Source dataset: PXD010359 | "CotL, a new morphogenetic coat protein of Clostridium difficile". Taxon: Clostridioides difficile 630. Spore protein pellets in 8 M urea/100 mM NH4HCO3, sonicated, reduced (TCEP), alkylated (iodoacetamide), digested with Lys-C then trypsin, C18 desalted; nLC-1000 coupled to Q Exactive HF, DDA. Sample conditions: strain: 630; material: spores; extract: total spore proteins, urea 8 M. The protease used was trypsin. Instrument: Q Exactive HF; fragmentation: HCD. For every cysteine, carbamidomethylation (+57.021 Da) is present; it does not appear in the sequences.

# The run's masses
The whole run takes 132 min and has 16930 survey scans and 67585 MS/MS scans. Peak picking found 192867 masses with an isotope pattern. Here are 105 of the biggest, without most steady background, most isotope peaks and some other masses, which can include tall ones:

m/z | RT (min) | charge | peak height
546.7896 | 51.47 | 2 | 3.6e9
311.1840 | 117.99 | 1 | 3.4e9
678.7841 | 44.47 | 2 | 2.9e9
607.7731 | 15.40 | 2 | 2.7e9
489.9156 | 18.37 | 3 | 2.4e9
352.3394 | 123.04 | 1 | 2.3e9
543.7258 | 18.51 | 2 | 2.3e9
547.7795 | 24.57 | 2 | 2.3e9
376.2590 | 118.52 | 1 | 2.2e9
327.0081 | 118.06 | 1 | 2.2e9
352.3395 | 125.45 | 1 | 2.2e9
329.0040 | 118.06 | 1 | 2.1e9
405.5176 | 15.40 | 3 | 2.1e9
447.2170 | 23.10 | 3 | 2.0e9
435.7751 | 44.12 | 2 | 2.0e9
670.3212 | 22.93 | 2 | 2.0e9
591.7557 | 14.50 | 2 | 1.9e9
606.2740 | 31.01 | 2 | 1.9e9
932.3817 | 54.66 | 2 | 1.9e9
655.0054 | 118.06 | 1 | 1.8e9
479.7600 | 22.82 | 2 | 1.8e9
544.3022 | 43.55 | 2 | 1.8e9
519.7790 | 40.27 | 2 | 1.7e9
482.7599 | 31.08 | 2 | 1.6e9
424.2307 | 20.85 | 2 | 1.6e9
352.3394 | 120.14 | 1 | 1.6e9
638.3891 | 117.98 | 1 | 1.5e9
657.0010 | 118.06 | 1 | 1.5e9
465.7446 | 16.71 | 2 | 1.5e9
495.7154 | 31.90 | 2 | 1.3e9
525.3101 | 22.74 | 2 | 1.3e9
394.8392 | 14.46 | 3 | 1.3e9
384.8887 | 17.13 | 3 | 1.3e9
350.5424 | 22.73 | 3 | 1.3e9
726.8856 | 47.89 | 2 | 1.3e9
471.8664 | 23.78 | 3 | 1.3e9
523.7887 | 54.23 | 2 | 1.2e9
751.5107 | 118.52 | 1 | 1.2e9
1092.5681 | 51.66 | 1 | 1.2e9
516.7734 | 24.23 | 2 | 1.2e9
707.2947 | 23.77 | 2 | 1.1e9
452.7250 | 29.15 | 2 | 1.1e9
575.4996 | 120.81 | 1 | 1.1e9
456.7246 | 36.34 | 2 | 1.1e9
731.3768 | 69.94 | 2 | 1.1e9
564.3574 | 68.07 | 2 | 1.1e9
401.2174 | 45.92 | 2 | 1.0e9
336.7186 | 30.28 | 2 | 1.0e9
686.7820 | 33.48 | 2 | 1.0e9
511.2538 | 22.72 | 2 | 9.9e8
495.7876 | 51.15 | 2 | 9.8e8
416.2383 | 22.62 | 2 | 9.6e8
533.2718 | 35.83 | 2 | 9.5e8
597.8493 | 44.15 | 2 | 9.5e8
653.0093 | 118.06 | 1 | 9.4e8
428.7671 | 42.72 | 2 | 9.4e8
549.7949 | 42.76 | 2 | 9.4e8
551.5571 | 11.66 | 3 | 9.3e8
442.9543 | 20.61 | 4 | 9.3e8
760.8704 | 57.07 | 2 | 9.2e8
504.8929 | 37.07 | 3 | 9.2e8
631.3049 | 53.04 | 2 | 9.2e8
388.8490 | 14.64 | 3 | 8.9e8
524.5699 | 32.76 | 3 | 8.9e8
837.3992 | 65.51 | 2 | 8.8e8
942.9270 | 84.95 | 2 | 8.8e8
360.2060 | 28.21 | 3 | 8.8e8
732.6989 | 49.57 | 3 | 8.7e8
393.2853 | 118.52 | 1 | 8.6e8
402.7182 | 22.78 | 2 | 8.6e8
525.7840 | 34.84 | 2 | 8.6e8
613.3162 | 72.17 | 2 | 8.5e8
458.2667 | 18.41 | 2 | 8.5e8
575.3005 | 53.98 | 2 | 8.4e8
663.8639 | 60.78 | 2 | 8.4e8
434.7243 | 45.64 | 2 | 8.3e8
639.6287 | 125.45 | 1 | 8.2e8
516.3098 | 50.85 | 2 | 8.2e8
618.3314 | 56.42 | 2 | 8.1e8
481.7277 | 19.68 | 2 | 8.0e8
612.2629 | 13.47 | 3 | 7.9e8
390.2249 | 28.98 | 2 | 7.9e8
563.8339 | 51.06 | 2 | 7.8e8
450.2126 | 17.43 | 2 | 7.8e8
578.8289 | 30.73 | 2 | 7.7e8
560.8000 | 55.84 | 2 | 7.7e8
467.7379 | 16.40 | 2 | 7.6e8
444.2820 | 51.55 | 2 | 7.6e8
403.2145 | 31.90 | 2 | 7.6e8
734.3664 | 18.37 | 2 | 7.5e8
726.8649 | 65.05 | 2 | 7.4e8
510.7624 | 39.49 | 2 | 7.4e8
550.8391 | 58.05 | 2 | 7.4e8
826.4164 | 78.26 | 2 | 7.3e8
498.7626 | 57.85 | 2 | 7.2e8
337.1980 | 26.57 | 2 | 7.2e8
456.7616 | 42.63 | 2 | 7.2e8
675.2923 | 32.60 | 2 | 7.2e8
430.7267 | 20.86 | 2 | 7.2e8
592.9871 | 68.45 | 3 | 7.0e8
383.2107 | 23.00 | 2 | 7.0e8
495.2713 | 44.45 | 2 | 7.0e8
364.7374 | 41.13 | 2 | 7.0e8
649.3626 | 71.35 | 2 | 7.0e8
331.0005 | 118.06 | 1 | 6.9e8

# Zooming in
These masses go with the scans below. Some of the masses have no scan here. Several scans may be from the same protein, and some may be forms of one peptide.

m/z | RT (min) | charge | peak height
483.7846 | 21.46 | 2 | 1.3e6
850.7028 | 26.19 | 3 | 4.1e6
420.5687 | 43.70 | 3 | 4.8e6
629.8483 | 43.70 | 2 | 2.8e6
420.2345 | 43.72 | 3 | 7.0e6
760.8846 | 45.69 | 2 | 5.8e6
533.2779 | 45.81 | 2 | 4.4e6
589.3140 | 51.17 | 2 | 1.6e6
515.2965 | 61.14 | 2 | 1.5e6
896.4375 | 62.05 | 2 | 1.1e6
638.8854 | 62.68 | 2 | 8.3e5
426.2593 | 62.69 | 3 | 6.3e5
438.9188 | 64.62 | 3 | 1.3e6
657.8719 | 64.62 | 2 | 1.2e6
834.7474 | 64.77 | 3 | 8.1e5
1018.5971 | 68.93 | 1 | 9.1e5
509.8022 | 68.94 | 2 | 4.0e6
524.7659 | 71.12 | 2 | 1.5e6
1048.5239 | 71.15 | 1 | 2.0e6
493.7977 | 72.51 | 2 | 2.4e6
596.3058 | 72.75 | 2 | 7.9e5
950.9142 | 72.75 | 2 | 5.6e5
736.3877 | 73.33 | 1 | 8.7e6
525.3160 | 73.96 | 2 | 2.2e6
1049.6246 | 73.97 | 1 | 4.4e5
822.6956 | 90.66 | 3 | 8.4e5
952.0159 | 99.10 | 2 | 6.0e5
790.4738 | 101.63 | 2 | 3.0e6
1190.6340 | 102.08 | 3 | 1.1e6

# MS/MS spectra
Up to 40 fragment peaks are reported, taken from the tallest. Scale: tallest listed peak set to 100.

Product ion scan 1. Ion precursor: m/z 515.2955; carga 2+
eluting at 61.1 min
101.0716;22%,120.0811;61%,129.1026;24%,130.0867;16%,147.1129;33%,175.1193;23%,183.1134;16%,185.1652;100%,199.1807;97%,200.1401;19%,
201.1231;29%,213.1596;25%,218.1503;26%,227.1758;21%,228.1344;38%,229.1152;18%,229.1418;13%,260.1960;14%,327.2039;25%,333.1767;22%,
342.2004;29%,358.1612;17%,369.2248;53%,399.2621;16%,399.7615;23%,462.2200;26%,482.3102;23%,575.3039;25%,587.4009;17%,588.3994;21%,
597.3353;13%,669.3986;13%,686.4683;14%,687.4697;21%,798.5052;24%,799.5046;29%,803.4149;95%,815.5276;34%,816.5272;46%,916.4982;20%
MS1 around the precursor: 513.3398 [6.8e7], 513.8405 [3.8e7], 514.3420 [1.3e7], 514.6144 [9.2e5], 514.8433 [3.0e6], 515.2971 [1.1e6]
Ions assigned:
147.1129	y1 +K
218.1503	y2 +A
333.1767	y3 +D
462.2200	y4 +E
575.3039	y5 +I
803.4149	y7 +DI
916.4982	y8 +I
227.1758	b2 +II
342.2004	b3 +D
129.1026	y1-H2O
130.0867	y1-NH3
200.1401	y2-H2O
201.1231	y2-NH3
199.1807	a2
358.1612	int. IED
Possible sequences:
  IIDIIEDAK (99%)

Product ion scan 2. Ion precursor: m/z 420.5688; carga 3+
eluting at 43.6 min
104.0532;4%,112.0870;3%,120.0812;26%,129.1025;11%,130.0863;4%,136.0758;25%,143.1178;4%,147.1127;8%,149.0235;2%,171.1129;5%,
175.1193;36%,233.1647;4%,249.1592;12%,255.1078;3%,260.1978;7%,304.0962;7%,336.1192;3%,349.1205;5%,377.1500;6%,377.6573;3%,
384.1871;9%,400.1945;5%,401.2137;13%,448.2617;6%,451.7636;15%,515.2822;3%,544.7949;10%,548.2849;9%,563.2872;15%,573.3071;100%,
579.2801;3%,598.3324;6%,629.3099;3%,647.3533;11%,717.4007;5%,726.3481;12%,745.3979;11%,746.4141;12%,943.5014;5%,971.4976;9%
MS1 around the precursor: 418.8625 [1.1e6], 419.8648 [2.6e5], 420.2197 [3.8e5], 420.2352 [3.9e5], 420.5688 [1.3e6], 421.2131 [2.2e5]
Ions assigned:
175.1193	y1 +R
401.2137	y3 +PE
548.2849	y4 +F
647.3533	y5 +V
746.4141	y6 +V
451.7636	y7²⁺ +R
544.7949	y9²⁺ +AD
573.3071	y10²⁺ +G
171.1129	b2 +IG
384.1871	y3-NH3
143.1178	a2
400.1945	int. GADR
112.0870	Imm-R-NH3
120.0812	Imm-F
Possible sequences:
  IGADRVVFPER via the M+1 peak (99%)

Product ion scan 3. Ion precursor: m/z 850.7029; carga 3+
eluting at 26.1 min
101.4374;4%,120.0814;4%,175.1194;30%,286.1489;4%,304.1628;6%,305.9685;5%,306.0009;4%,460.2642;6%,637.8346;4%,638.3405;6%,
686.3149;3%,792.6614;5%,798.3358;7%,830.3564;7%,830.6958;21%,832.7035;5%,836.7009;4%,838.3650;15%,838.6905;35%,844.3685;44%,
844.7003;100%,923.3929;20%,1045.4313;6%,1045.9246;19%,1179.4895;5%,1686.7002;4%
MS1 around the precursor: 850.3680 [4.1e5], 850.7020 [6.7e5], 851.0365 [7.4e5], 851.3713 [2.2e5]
Ions assigned: none made
Possible sequences: not identified

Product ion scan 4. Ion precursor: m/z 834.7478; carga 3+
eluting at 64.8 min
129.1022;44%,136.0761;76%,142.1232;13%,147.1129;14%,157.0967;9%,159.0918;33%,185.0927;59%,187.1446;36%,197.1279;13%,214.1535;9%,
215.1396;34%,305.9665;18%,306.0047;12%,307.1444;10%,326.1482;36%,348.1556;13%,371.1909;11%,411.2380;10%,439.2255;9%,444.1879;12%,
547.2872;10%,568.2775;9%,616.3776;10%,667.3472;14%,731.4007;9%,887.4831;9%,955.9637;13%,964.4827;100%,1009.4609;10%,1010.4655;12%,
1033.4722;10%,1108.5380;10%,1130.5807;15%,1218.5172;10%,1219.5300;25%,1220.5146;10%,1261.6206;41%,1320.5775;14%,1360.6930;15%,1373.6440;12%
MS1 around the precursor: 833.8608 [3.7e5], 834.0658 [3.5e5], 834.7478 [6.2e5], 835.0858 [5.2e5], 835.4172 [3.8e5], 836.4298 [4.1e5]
Ions assigned:
147.1129	y1 +K
616.3776	y6
731.4007	y7 +D
1130.5807	y11
1261.6206	y12 +M
1360.6930	y13 +V
964.4827	y18²⁺
215.1396	b2 +IT
129.1022	y1-H2O
955.9637	y18-NH3²⁺
197.1279	b2-H2O
371.1909	b4-H2O
187.1446	a2
157.0967	int. GV
326.1482	int. PNN
159.0918	Imm-W
Possible sequences:
  ITSSWPNNIEVMNEGVDKGNAVK (90%)

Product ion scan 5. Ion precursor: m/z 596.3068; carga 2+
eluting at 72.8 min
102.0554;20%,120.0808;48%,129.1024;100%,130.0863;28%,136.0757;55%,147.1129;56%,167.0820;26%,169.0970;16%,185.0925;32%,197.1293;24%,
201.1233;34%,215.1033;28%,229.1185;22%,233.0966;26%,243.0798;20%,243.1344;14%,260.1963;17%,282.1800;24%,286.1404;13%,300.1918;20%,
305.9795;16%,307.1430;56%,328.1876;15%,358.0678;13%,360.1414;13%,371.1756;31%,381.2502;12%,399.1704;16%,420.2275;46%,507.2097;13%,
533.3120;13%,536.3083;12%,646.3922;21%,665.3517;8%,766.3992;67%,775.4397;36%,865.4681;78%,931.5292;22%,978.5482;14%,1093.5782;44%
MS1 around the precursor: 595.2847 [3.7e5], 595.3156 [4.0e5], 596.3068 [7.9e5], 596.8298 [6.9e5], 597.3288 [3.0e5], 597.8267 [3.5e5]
Ions assigned:
147.1129	y1 +K
307.1430	y2 +C
420.2275	y3 +I
533.3120	y4 +I
646.3922	y5 +L
775.4397	y6 +E
931.5292	y8 +GV
129.1024	y1-H2O
130.0863	y1-NH3
243.0798	b2-H2O
399.1704	b4-H2O
102.0554	a1
233.0966	a2
286.1404	int. GVE
Possible sequences:
  EMGVELIICK (99%)

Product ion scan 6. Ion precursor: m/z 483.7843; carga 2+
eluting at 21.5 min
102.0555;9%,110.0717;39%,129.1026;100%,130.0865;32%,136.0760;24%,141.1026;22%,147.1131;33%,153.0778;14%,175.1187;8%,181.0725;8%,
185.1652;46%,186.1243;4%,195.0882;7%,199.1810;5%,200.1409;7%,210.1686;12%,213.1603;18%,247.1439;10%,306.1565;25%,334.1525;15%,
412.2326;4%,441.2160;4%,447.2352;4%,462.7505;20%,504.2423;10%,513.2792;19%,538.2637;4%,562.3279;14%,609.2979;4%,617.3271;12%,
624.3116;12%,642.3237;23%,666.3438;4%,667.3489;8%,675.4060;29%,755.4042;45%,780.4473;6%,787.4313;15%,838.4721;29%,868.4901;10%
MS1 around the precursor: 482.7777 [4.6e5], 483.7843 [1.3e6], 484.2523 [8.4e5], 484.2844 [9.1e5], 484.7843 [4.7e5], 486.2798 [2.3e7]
Ions assigned:
147.1131	y1 +K
562.3279	y5
675.4060	y6 +L
838.4721	y7 +Y
129.1026	y1-H2O
130.0865	y1-NH3
136.0760	Imm-Y
Possible sequences:
  KYLTNSIK (99%)

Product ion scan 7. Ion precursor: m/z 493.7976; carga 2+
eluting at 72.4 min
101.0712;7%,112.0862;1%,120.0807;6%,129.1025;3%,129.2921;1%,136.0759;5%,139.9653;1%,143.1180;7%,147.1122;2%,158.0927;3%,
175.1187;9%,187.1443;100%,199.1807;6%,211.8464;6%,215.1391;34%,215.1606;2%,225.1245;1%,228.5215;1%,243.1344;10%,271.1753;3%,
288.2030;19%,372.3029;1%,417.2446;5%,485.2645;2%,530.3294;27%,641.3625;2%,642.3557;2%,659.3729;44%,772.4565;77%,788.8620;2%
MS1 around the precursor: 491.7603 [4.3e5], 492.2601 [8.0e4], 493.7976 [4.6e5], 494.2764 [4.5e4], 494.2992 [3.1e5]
Ions assigned:
175.1187	y1 +R
288.2030	y2 +L
417.2446	y3 +E
530.3294	y4 +L
659.3729	y5 +E
772.4565	y6 +I
215.1391	b2 +TL
158.0927	y1-NH3
271.1753	y2-NH3
641.3625	y5-H2O
187.1443	a2
225.1245	int. IE-H2O
243.1344	int. IE
485.2645	int. IELE
112.0862	Imm-R-NH3
Possible sequences:
  TLIELELR (99%)

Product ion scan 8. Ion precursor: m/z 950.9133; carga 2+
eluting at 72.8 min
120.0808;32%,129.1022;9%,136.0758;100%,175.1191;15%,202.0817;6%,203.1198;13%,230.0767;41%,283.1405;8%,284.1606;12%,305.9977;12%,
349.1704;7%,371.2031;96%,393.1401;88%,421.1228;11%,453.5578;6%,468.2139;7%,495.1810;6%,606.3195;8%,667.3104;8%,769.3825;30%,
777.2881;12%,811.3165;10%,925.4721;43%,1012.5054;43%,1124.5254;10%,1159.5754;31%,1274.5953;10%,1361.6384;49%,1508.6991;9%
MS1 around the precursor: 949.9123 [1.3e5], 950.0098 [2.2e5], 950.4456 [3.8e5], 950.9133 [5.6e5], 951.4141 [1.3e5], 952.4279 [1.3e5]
Ions assigned: none made
Possible sequences: none found

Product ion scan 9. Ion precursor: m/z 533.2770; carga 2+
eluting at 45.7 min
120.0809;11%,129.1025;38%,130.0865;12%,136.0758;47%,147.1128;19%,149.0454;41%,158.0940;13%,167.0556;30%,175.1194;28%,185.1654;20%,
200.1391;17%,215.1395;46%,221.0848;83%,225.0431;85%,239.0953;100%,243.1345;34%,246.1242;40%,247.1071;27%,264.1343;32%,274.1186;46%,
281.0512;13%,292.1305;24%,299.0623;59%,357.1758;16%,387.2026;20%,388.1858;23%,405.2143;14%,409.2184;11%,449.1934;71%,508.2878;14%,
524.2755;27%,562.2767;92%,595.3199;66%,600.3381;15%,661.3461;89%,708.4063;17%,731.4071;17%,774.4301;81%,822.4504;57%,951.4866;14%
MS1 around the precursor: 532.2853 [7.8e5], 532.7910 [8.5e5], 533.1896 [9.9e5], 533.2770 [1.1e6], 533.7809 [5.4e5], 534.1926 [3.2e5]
Ions assigned:
175.1194	y1 +R
449.1934	y4 +GCG
562.2767	y5 +I
661.3461	y6 +V
774.4301	y7 +I
292.1305	b2 +QY
405.2143	b3 +I
158.0940	y1-NH3
274.1186	b2-H2O
387.2026	b3-H2O
388.1858	b3-NH3
600.3381	b5-NH3
264.1343	a2
524.2755	precursor-H2O²⁺
136.0758	Imm-Y
Possible sequences:
  QYIVIGCGR (99%)

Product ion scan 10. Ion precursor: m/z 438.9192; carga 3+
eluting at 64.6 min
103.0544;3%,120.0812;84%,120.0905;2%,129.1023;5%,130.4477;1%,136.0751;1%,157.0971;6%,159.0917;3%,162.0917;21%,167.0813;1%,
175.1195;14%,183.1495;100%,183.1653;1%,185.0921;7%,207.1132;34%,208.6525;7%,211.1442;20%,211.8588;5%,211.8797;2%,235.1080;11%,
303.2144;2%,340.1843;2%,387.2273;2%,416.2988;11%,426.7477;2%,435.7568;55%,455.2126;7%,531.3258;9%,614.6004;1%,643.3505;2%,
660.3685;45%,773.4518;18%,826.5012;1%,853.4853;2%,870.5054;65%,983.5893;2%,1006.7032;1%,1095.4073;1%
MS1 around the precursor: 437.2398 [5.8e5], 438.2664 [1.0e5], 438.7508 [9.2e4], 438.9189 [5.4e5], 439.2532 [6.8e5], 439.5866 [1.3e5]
Ions assigned:
175.1195	y1 +R
303.2144	y2 +K
416.2988	y3 +L
208.6525	y3²⁺
531.3258	y4 +D
660.3685	y5 +E
773.4518	y6 +I
387.2273	y6²⁺
870.5054	y7 +P
435.7568	y7²⁺
983.5893	y8 +I
235.1080	b2 +FS
853.4853	y7-NH3
426.7477	y7-H2O²⁺
207.1132	a2
157.0971	int. SP-CO
167.0813	int. SP-H2O
183.1495	int. PI-CO
185.0921	int. SP
211.1442	int. PI
340.1843	int. PIE
455.2126	int. PIED
120.0812	Imm-F
Possible sequences:
  FSPIPIEDLKR (99%)

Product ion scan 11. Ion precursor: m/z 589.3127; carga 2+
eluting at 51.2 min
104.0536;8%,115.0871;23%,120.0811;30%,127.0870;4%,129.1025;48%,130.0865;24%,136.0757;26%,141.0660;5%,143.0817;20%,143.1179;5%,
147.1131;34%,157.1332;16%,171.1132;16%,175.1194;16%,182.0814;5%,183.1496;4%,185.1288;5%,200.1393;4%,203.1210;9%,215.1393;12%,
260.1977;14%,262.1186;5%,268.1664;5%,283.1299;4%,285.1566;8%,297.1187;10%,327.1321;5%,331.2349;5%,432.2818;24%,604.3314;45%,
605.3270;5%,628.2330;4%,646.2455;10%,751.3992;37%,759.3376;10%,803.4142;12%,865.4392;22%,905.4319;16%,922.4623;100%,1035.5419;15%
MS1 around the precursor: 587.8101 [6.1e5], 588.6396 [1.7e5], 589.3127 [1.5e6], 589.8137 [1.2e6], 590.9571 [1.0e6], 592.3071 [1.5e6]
Ions assigned:
147.1131	y1 +K
260.1977	y2 +I
331.2349	y3 +A
432.2818	y4 +T
604.3314	y6 +GD
751.3992	y7 +F
865.4392	y8 +N
922.4623	y9 +G
1035.5419	y10 +I
143.0817	b2 +AA
129.1025	y1-H2O
130.0865	y1-NH3
905.4319	y9-NH3
115.0871	a2
143.1179	int. IG-CO
157.1332	int. AI-CO
171.1132	int. IG
185.1288	int. AI
262.1186	int. NF
285.1566	int. IGN
120.0811	Imm-F
Possible sequences:
  AAIGNFGDTAIK (99%)

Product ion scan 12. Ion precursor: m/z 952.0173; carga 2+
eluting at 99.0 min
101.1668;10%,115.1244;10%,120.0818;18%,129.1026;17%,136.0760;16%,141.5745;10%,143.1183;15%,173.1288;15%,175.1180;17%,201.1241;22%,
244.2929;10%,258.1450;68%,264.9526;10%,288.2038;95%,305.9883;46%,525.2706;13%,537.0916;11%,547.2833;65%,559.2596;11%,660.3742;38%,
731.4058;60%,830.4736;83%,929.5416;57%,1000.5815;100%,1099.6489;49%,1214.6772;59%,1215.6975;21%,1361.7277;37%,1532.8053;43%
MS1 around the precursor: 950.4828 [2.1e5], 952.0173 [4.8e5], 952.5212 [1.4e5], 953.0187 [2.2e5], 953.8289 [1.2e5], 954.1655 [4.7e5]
Ions assigned:
175.1180	y1 +R
288.2038	y2 +I
547.2833	y5 +GSD
660.3742	y6 +I
731.4058	y7 +A
830.4736	y8 +V
929.5416	y9 +V
1000.5815	y10 +A
1099.6489	y11 +V
1214.6772	y12 +D
1532.8053	y15 +GNF
201.1241	b2 +SL
258.1450	b3 +G
525.2706	b6-NH3
173.1288	a2
120.0818	Imm-F
Possible sequences:
  SLGLGNFDVAVVAIGSDIR (99%)

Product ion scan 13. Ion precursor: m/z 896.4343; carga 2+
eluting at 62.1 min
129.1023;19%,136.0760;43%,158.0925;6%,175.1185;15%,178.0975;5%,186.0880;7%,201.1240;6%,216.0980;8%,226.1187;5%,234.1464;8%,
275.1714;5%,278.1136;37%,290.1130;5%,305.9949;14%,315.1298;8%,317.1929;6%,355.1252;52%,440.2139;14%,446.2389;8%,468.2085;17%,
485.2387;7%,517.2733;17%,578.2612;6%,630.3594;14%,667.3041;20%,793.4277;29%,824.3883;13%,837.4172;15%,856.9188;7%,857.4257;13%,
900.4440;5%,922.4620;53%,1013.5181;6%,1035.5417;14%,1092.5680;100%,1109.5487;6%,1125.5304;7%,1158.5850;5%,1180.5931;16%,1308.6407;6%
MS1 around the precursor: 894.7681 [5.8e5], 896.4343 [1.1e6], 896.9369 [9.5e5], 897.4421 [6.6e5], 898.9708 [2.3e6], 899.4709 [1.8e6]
Ions assigned: none made
Possible sequences: unassigned

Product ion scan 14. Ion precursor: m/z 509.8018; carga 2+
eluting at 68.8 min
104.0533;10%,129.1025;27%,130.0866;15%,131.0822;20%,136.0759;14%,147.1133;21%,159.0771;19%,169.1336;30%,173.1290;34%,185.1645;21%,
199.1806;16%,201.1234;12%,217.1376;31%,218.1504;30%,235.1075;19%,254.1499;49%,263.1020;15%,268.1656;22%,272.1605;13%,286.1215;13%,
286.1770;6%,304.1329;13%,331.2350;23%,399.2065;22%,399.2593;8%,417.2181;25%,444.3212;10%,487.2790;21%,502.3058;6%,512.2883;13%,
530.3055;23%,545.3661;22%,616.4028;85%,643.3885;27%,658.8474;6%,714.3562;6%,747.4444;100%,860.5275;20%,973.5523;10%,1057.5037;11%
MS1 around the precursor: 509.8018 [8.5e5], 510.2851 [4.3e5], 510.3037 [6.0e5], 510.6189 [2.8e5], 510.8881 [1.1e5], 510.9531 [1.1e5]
Ions assigned:
147.1133	y1 +K
218.1504	y2 +A
331.2350	y3 +I
444.3212	y4 +L
545.3661	y5 +T
616.4028	y6 +A
747.4444	y7 +M
860.5275	y8 +I
159.0771	b2 +AS
272.1605	b3 +I
129.1025	y1-H2O
130.0866	y1-NH3
201.1234	y2-NH3
254.1499	b3-H2O
131.0822	a2
268.1656	int. ATL-H2O
286.1215	int. MAT-H2O
286.1770	int. ATL
304.1329	int. MAT
399.2593	int. ATLI
417.2181	int. IMAT
104.0533	Imm-M
Possible sequences:
  ASIMATLIAK (99%)

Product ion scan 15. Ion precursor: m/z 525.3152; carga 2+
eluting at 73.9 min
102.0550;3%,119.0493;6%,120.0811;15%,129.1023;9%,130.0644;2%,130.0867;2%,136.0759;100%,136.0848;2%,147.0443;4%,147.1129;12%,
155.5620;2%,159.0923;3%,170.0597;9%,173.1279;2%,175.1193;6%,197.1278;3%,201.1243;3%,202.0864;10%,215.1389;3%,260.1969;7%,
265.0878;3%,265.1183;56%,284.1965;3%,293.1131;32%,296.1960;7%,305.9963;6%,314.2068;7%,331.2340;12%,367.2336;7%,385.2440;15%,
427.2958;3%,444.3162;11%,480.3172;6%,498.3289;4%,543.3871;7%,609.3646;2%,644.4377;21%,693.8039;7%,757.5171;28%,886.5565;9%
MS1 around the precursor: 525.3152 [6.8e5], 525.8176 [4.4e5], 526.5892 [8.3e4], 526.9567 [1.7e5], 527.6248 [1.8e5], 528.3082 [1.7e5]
Ions assigned:
147.1129	y1 +K
260.1969	y2 +I
331.2340	y3 +A
444.3162	y4 +L
543.3871	y5 +V
644.4377	y6 +T
757.5171	y7 +I
886.5565	y8 +E
293.1131	b2 +YE
129.1023	y1-H2O
130.0867	y1-NH3
314.2068	y3-NH3
427.2958	y4-NH3
265.1183	a2
173.1279	int. TV-CO
197.1278	int. IT-H2O
201.1243	int. TV
215.1389	int. IT
284.1965	int. VLA
385.2440	int. TVLA
102.0550	Imm-E
136.0759	Imm-Y
Possible sequences:
  YEITVLAIK (99%)

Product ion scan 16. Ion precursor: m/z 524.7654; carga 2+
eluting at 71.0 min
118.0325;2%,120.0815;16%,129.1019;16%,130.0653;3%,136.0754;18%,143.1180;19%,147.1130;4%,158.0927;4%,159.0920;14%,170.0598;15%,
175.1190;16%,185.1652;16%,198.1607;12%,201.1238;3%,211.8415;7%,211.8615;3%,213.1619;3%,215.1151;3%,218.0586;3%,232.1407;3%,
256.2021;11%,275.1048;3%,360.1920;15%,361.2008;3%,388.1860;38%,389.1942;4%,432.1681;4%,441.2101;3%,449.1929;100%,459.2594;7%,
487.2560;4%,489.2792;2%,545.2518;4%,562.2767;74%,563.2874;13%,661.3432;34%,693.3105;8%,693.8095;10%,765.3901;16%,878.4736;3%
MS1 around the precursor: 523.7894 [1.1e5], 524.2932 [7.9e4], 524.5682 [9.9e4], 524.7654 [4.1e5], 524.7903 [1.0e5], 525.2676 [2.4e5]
Relative to scan 9, the neutral mass is about 17.02 Da lighter. Shared peaks include scan 9's y1, y4, y5 and y6. Moved by the same mass: scan 9's b2 to 275.1048, b3 to 388.1860.
Ions assigned:
175.1190	y1 +R
232.1407	y2 +G
449.1929	y4 +GC
562.2767	y5 +I
661.3432	y6 +V
275.1048	b2 +[-17.0265]-QY
388.1860	b3 +I
487.2560	b4 +V
158.0927	y1-NH3
215.1151	y2-NH3
432.1681	y4-NH3
545.2518	y5-NH3
360.1920	a3
459.2594	a4
185.1652	int. IV-CO
213.1619	int. IV
218.0586	int. GC
136.0754	Imm-Y
Possible sequences:
  [-17.0265]-QYIVIGCGR (99%)

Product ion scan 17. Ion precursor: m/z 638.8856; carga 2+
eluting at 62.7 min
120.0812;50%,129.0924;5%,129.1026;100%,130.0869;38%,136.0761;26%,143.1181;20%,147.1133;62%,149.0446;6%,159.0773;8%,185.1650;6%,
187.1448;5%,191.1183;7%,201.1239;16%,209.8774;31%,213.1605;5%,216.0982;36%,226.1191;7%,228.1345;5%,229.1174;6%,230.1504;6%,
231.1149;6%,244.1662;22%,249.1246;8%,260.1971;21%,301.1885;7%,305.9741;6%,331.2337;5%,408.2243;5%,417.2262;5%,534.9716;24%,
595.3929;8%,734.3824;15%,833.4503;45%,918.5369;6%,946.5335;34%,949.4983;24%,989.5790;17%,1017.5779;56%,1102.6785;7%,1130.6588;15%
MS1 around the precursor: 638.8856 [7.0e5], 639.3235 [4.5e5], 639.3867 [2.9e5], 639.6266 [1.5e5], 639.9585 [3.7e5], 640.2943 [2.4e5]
Compared with scan 15, the neutral mass is about 227.14 Da heavier. The peaks in common include that scan's y1, y2 and y3.
Ions assigned:
147.1133	y1 +K
260.1971	y2 +I
331.2337	y3 +A
734.3824	b6
833.4503	b7 +V
417.2262	b7²⁺
946.5335	b8 +L
1017.5779	b9 +A
1130.6588	b10 +I
129.1026	y1-H2O
130.0869	y1-NH3
408.2243	b7-H2O²⁺
918.5369	a8
989.5790	a9
185.1650	int. VL-CO
201.1239	int. TV
213.1605	int. VL
136.0761	Imm-Y
Possible sequences:
  ARYEITVLAIK (85%)

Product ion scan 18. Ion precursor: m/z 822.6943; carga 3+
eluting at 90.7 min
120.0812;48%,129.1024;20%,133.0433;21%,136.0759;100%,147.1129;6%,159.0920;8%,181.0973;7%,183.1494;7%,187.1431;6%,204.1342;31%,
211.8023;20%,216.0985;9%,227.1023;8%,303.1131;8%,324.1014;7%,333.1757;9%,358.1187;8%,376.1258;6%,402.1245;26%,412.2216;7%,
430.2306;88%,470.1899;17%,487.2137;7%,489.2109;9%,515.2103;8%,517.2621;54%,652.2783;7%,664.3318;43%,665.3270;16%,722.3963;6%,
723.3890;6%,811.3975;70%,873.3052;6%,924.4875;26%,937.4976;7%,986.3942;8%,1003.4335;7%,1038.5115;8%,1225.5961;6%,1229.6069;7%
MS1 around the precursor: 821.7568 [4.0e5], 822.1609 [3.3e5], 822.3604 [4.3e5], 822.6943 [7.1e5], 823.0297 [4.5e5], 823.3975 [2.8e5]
Ions assigned: none made
Possible sequences: unidentified

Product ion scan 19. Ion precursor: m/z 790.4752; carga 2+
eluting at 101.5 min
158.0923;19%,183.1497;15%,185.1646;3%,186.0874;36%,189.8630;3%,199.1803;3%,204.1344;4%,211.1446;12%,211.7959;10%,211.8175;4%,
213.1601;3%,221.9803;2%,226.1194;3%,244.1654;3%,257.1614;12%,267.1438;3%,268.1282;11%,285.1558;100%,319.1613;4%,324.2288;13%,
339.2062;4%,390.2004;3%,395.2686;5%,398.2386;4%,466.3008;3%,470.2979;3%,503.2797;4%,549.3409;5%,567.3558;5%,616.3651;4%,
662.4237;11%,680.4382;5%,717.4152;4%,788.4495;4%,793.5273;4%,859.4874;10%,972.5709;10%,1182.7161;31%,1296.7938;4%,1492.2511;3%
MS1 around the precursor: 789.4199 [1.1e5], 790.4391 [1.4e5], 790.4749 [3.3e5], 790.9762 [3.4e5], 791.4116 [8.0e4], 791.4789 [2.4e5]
Ions assigned: none made
Possible sequences: none found

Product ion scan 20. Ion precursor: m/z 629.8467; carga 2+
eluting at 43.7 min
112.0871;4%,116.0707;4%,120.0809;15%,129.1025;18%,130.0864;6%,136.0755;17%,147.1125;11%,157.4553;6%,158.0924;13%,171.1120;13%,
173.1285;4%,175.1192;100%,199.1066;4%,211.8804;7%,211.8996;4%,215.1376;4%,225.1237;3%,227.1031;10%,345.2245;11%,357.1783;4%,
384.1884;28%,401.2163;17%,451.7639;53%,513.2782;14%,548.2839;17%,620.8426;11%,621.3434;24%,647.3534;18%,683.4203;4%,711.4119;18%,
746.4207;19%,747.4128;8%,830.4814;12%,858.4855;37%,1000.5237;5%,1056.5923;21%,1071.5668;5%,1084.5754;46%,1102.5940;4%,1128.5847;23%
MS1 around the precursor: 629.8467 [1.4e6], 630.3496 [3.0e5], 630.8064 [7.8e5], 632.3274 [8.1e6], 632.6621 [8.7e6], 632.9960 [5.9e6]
Ions assigned:
175.1192	y1 +R
401.2163	y3 +PE
548.2839	y4 +F
647.3534	y5 +V
746.4207	y6 +V
451.7639	y7²⁺ +R
171.1120	b2 +IG
357.1783	b4 +AD
513.2782	b5 +R
711.4119	b7 +VV
858.4855	b8 +F
1084.5754	b10 +PE
158.0924	y1-NH3
384.1884	y3-NH3
1000.5237	y8-NH3
1071.5668	y9-NH3
1128.5847	y10-NH3
683.4203	a7
1056.5923	a10
620.8426	precursor-H2O²⁺
621.3434	precursor-NH3²⁺
199.1066	int. PE-CO
227.1031	int. PE
112.0871	Imm-R-NH3
120.0809	Imm-F
Possible sequences:
  IGADRVVFPER (99%)

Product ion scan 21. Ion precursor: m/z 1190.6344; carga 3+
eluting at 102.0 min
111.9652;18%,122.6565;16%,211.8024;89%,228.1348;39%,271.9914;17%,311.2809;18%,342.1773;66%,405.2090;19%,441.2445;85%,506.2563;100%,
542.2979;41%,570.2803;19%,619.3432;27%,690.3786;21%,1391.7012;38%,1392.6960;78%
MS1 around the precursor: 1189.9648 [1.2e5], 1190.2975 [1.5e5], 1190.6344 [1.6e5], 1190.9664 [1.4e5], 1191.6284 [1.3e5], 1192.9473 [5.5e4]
Ions assigned:
405.2090	y4
506.2563	y5 +T
619.3432	y6 +I
690.3786	y7 +A
1391.7012	y14
228.1348	b2 +NI
342.1773	b3 +N
441.2445	b4 +V
542.2979	b5 +T
1392.6960	y14 iso1
Possible sequences:
  NINVTPSPDEELTAGSILVIIGQNTSITAITSGNK via the M+2 peak (80%)
  NINVTPSPDEELTAGSILVIIGQN[+0.9840]TSITAITSGNK via the M+1 peak (5%)

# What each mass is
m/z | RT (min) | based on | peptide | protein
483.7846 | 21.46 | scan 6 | KYLTNSIK | DNA polymerase III subunit delta' (Q181E8)
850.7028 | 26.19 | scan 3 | unlabelled | -
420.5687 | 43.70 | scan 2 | IGADRVVFPER via the M+1 peak | Regulator of K+ conductance (Q189P2)
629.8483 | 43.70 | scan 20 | IGADRVVFPER | Regulator of K+ conductance (Q189P2)
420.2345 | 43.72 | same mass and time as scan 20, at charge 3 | IGADRVVFPER | Regulator of K+ conductance (Q189P2)
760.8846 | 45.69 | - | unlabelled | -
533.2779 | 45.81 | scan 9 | QYIVIGCGR | Regulator of K+ conductance (Q189P2)
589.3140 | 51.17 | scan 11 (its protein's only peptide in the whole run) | AAIGNFGDTAIK | Transcriptional regulator, TetR family (Q188B2) (rests on one peptide)
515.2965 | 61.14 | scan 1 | IIDIIEDAK | DNA polymerase III subunit delta' (Q181E8)
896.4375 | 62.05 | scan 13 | unlabelled | -
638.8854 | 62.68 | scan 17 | ARYEITVLAIK | Regulator of K+ conductance (Q189P2)
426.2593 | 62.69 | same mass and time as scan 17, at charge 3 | ARYEITVLAIK | Regulator of K+ conductance (Q189P2)
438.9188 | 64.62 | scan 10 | FSPIPIEDLKR | DNA polymerase III subunit delta' (Q181E8)
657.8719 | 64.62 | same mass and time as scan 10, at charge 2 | FSPIPIEDLKR | DNA polymerase III subunit delta' (Q181E8)
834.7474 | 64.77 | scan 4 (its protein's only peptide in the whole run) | ITSSWPNNIEVMNEGVDKGNAVK | Hydrolase, HAD superfamily, IIB subfamily (Q182I7) (rests on one peptide)
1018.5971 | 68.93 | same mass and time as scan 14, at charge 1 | ASIMATLIAK | Regulator of K+ conductance (Q189P2)
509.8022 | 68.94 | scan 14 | ASIMATLIAK | Regulator of K+ conductance (Q189P2)
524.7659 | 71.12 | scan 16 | [-17.0265]-QYIVIGCGR | Regulator of K+ conductance (Q189P2)
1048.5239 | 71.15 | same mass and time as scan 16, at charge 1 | [-17.0265]-QYIVIGCGR | Regulator of K+ conductance (Q189P2)
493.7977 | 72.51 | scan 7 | TLIELELR | Regulator of K+ conductance (Q189P2)
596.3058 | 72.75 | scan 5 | EMGVELIICK | Regulator of K+ conductance (Q189P2)
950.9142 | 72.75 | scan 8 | unlabelled | -
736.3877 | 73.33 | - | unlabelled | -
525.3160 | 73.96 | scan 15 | YEITVLAIK | Regulator of K+ conductance (Q189P2)
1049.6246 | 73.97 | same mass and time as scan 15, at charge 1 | YEITVLAIK | Regulator of K+ conductance (Q189P2)
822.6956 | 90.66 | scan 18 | unlabelled | -
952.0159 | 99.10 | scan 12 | SLGLGNFDVAVVAIGSDIR | Regulator of K+ conductance (Q189P2)
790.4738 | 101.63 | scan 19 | unlabelled | -
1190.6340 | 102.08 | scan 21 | NINVTPSPDEELTAGSILVIIGQNTSITAITSGNK via the M+2 peak (uncertain) | Regulator of K+ conductance (Q189P2)

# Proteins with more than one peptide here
- Scans 1, 6 and 10: 3 peptides of DNA polymerase III subunit delta' (CD630_35490, Q181E8). These scans cover residues 14-21, 147-157 and 278-286 of its 311 residues.
- Scans 2, 5, 7, 9, 12, 14, 15, 16, 17, 20 and 21: 9 peptides of Regulator of K+ conductance (CD630_06970, Q189P2). These scans cover residues 3-11, 60-98, 111-121, 161-179 and 183-217 of its 223 residues.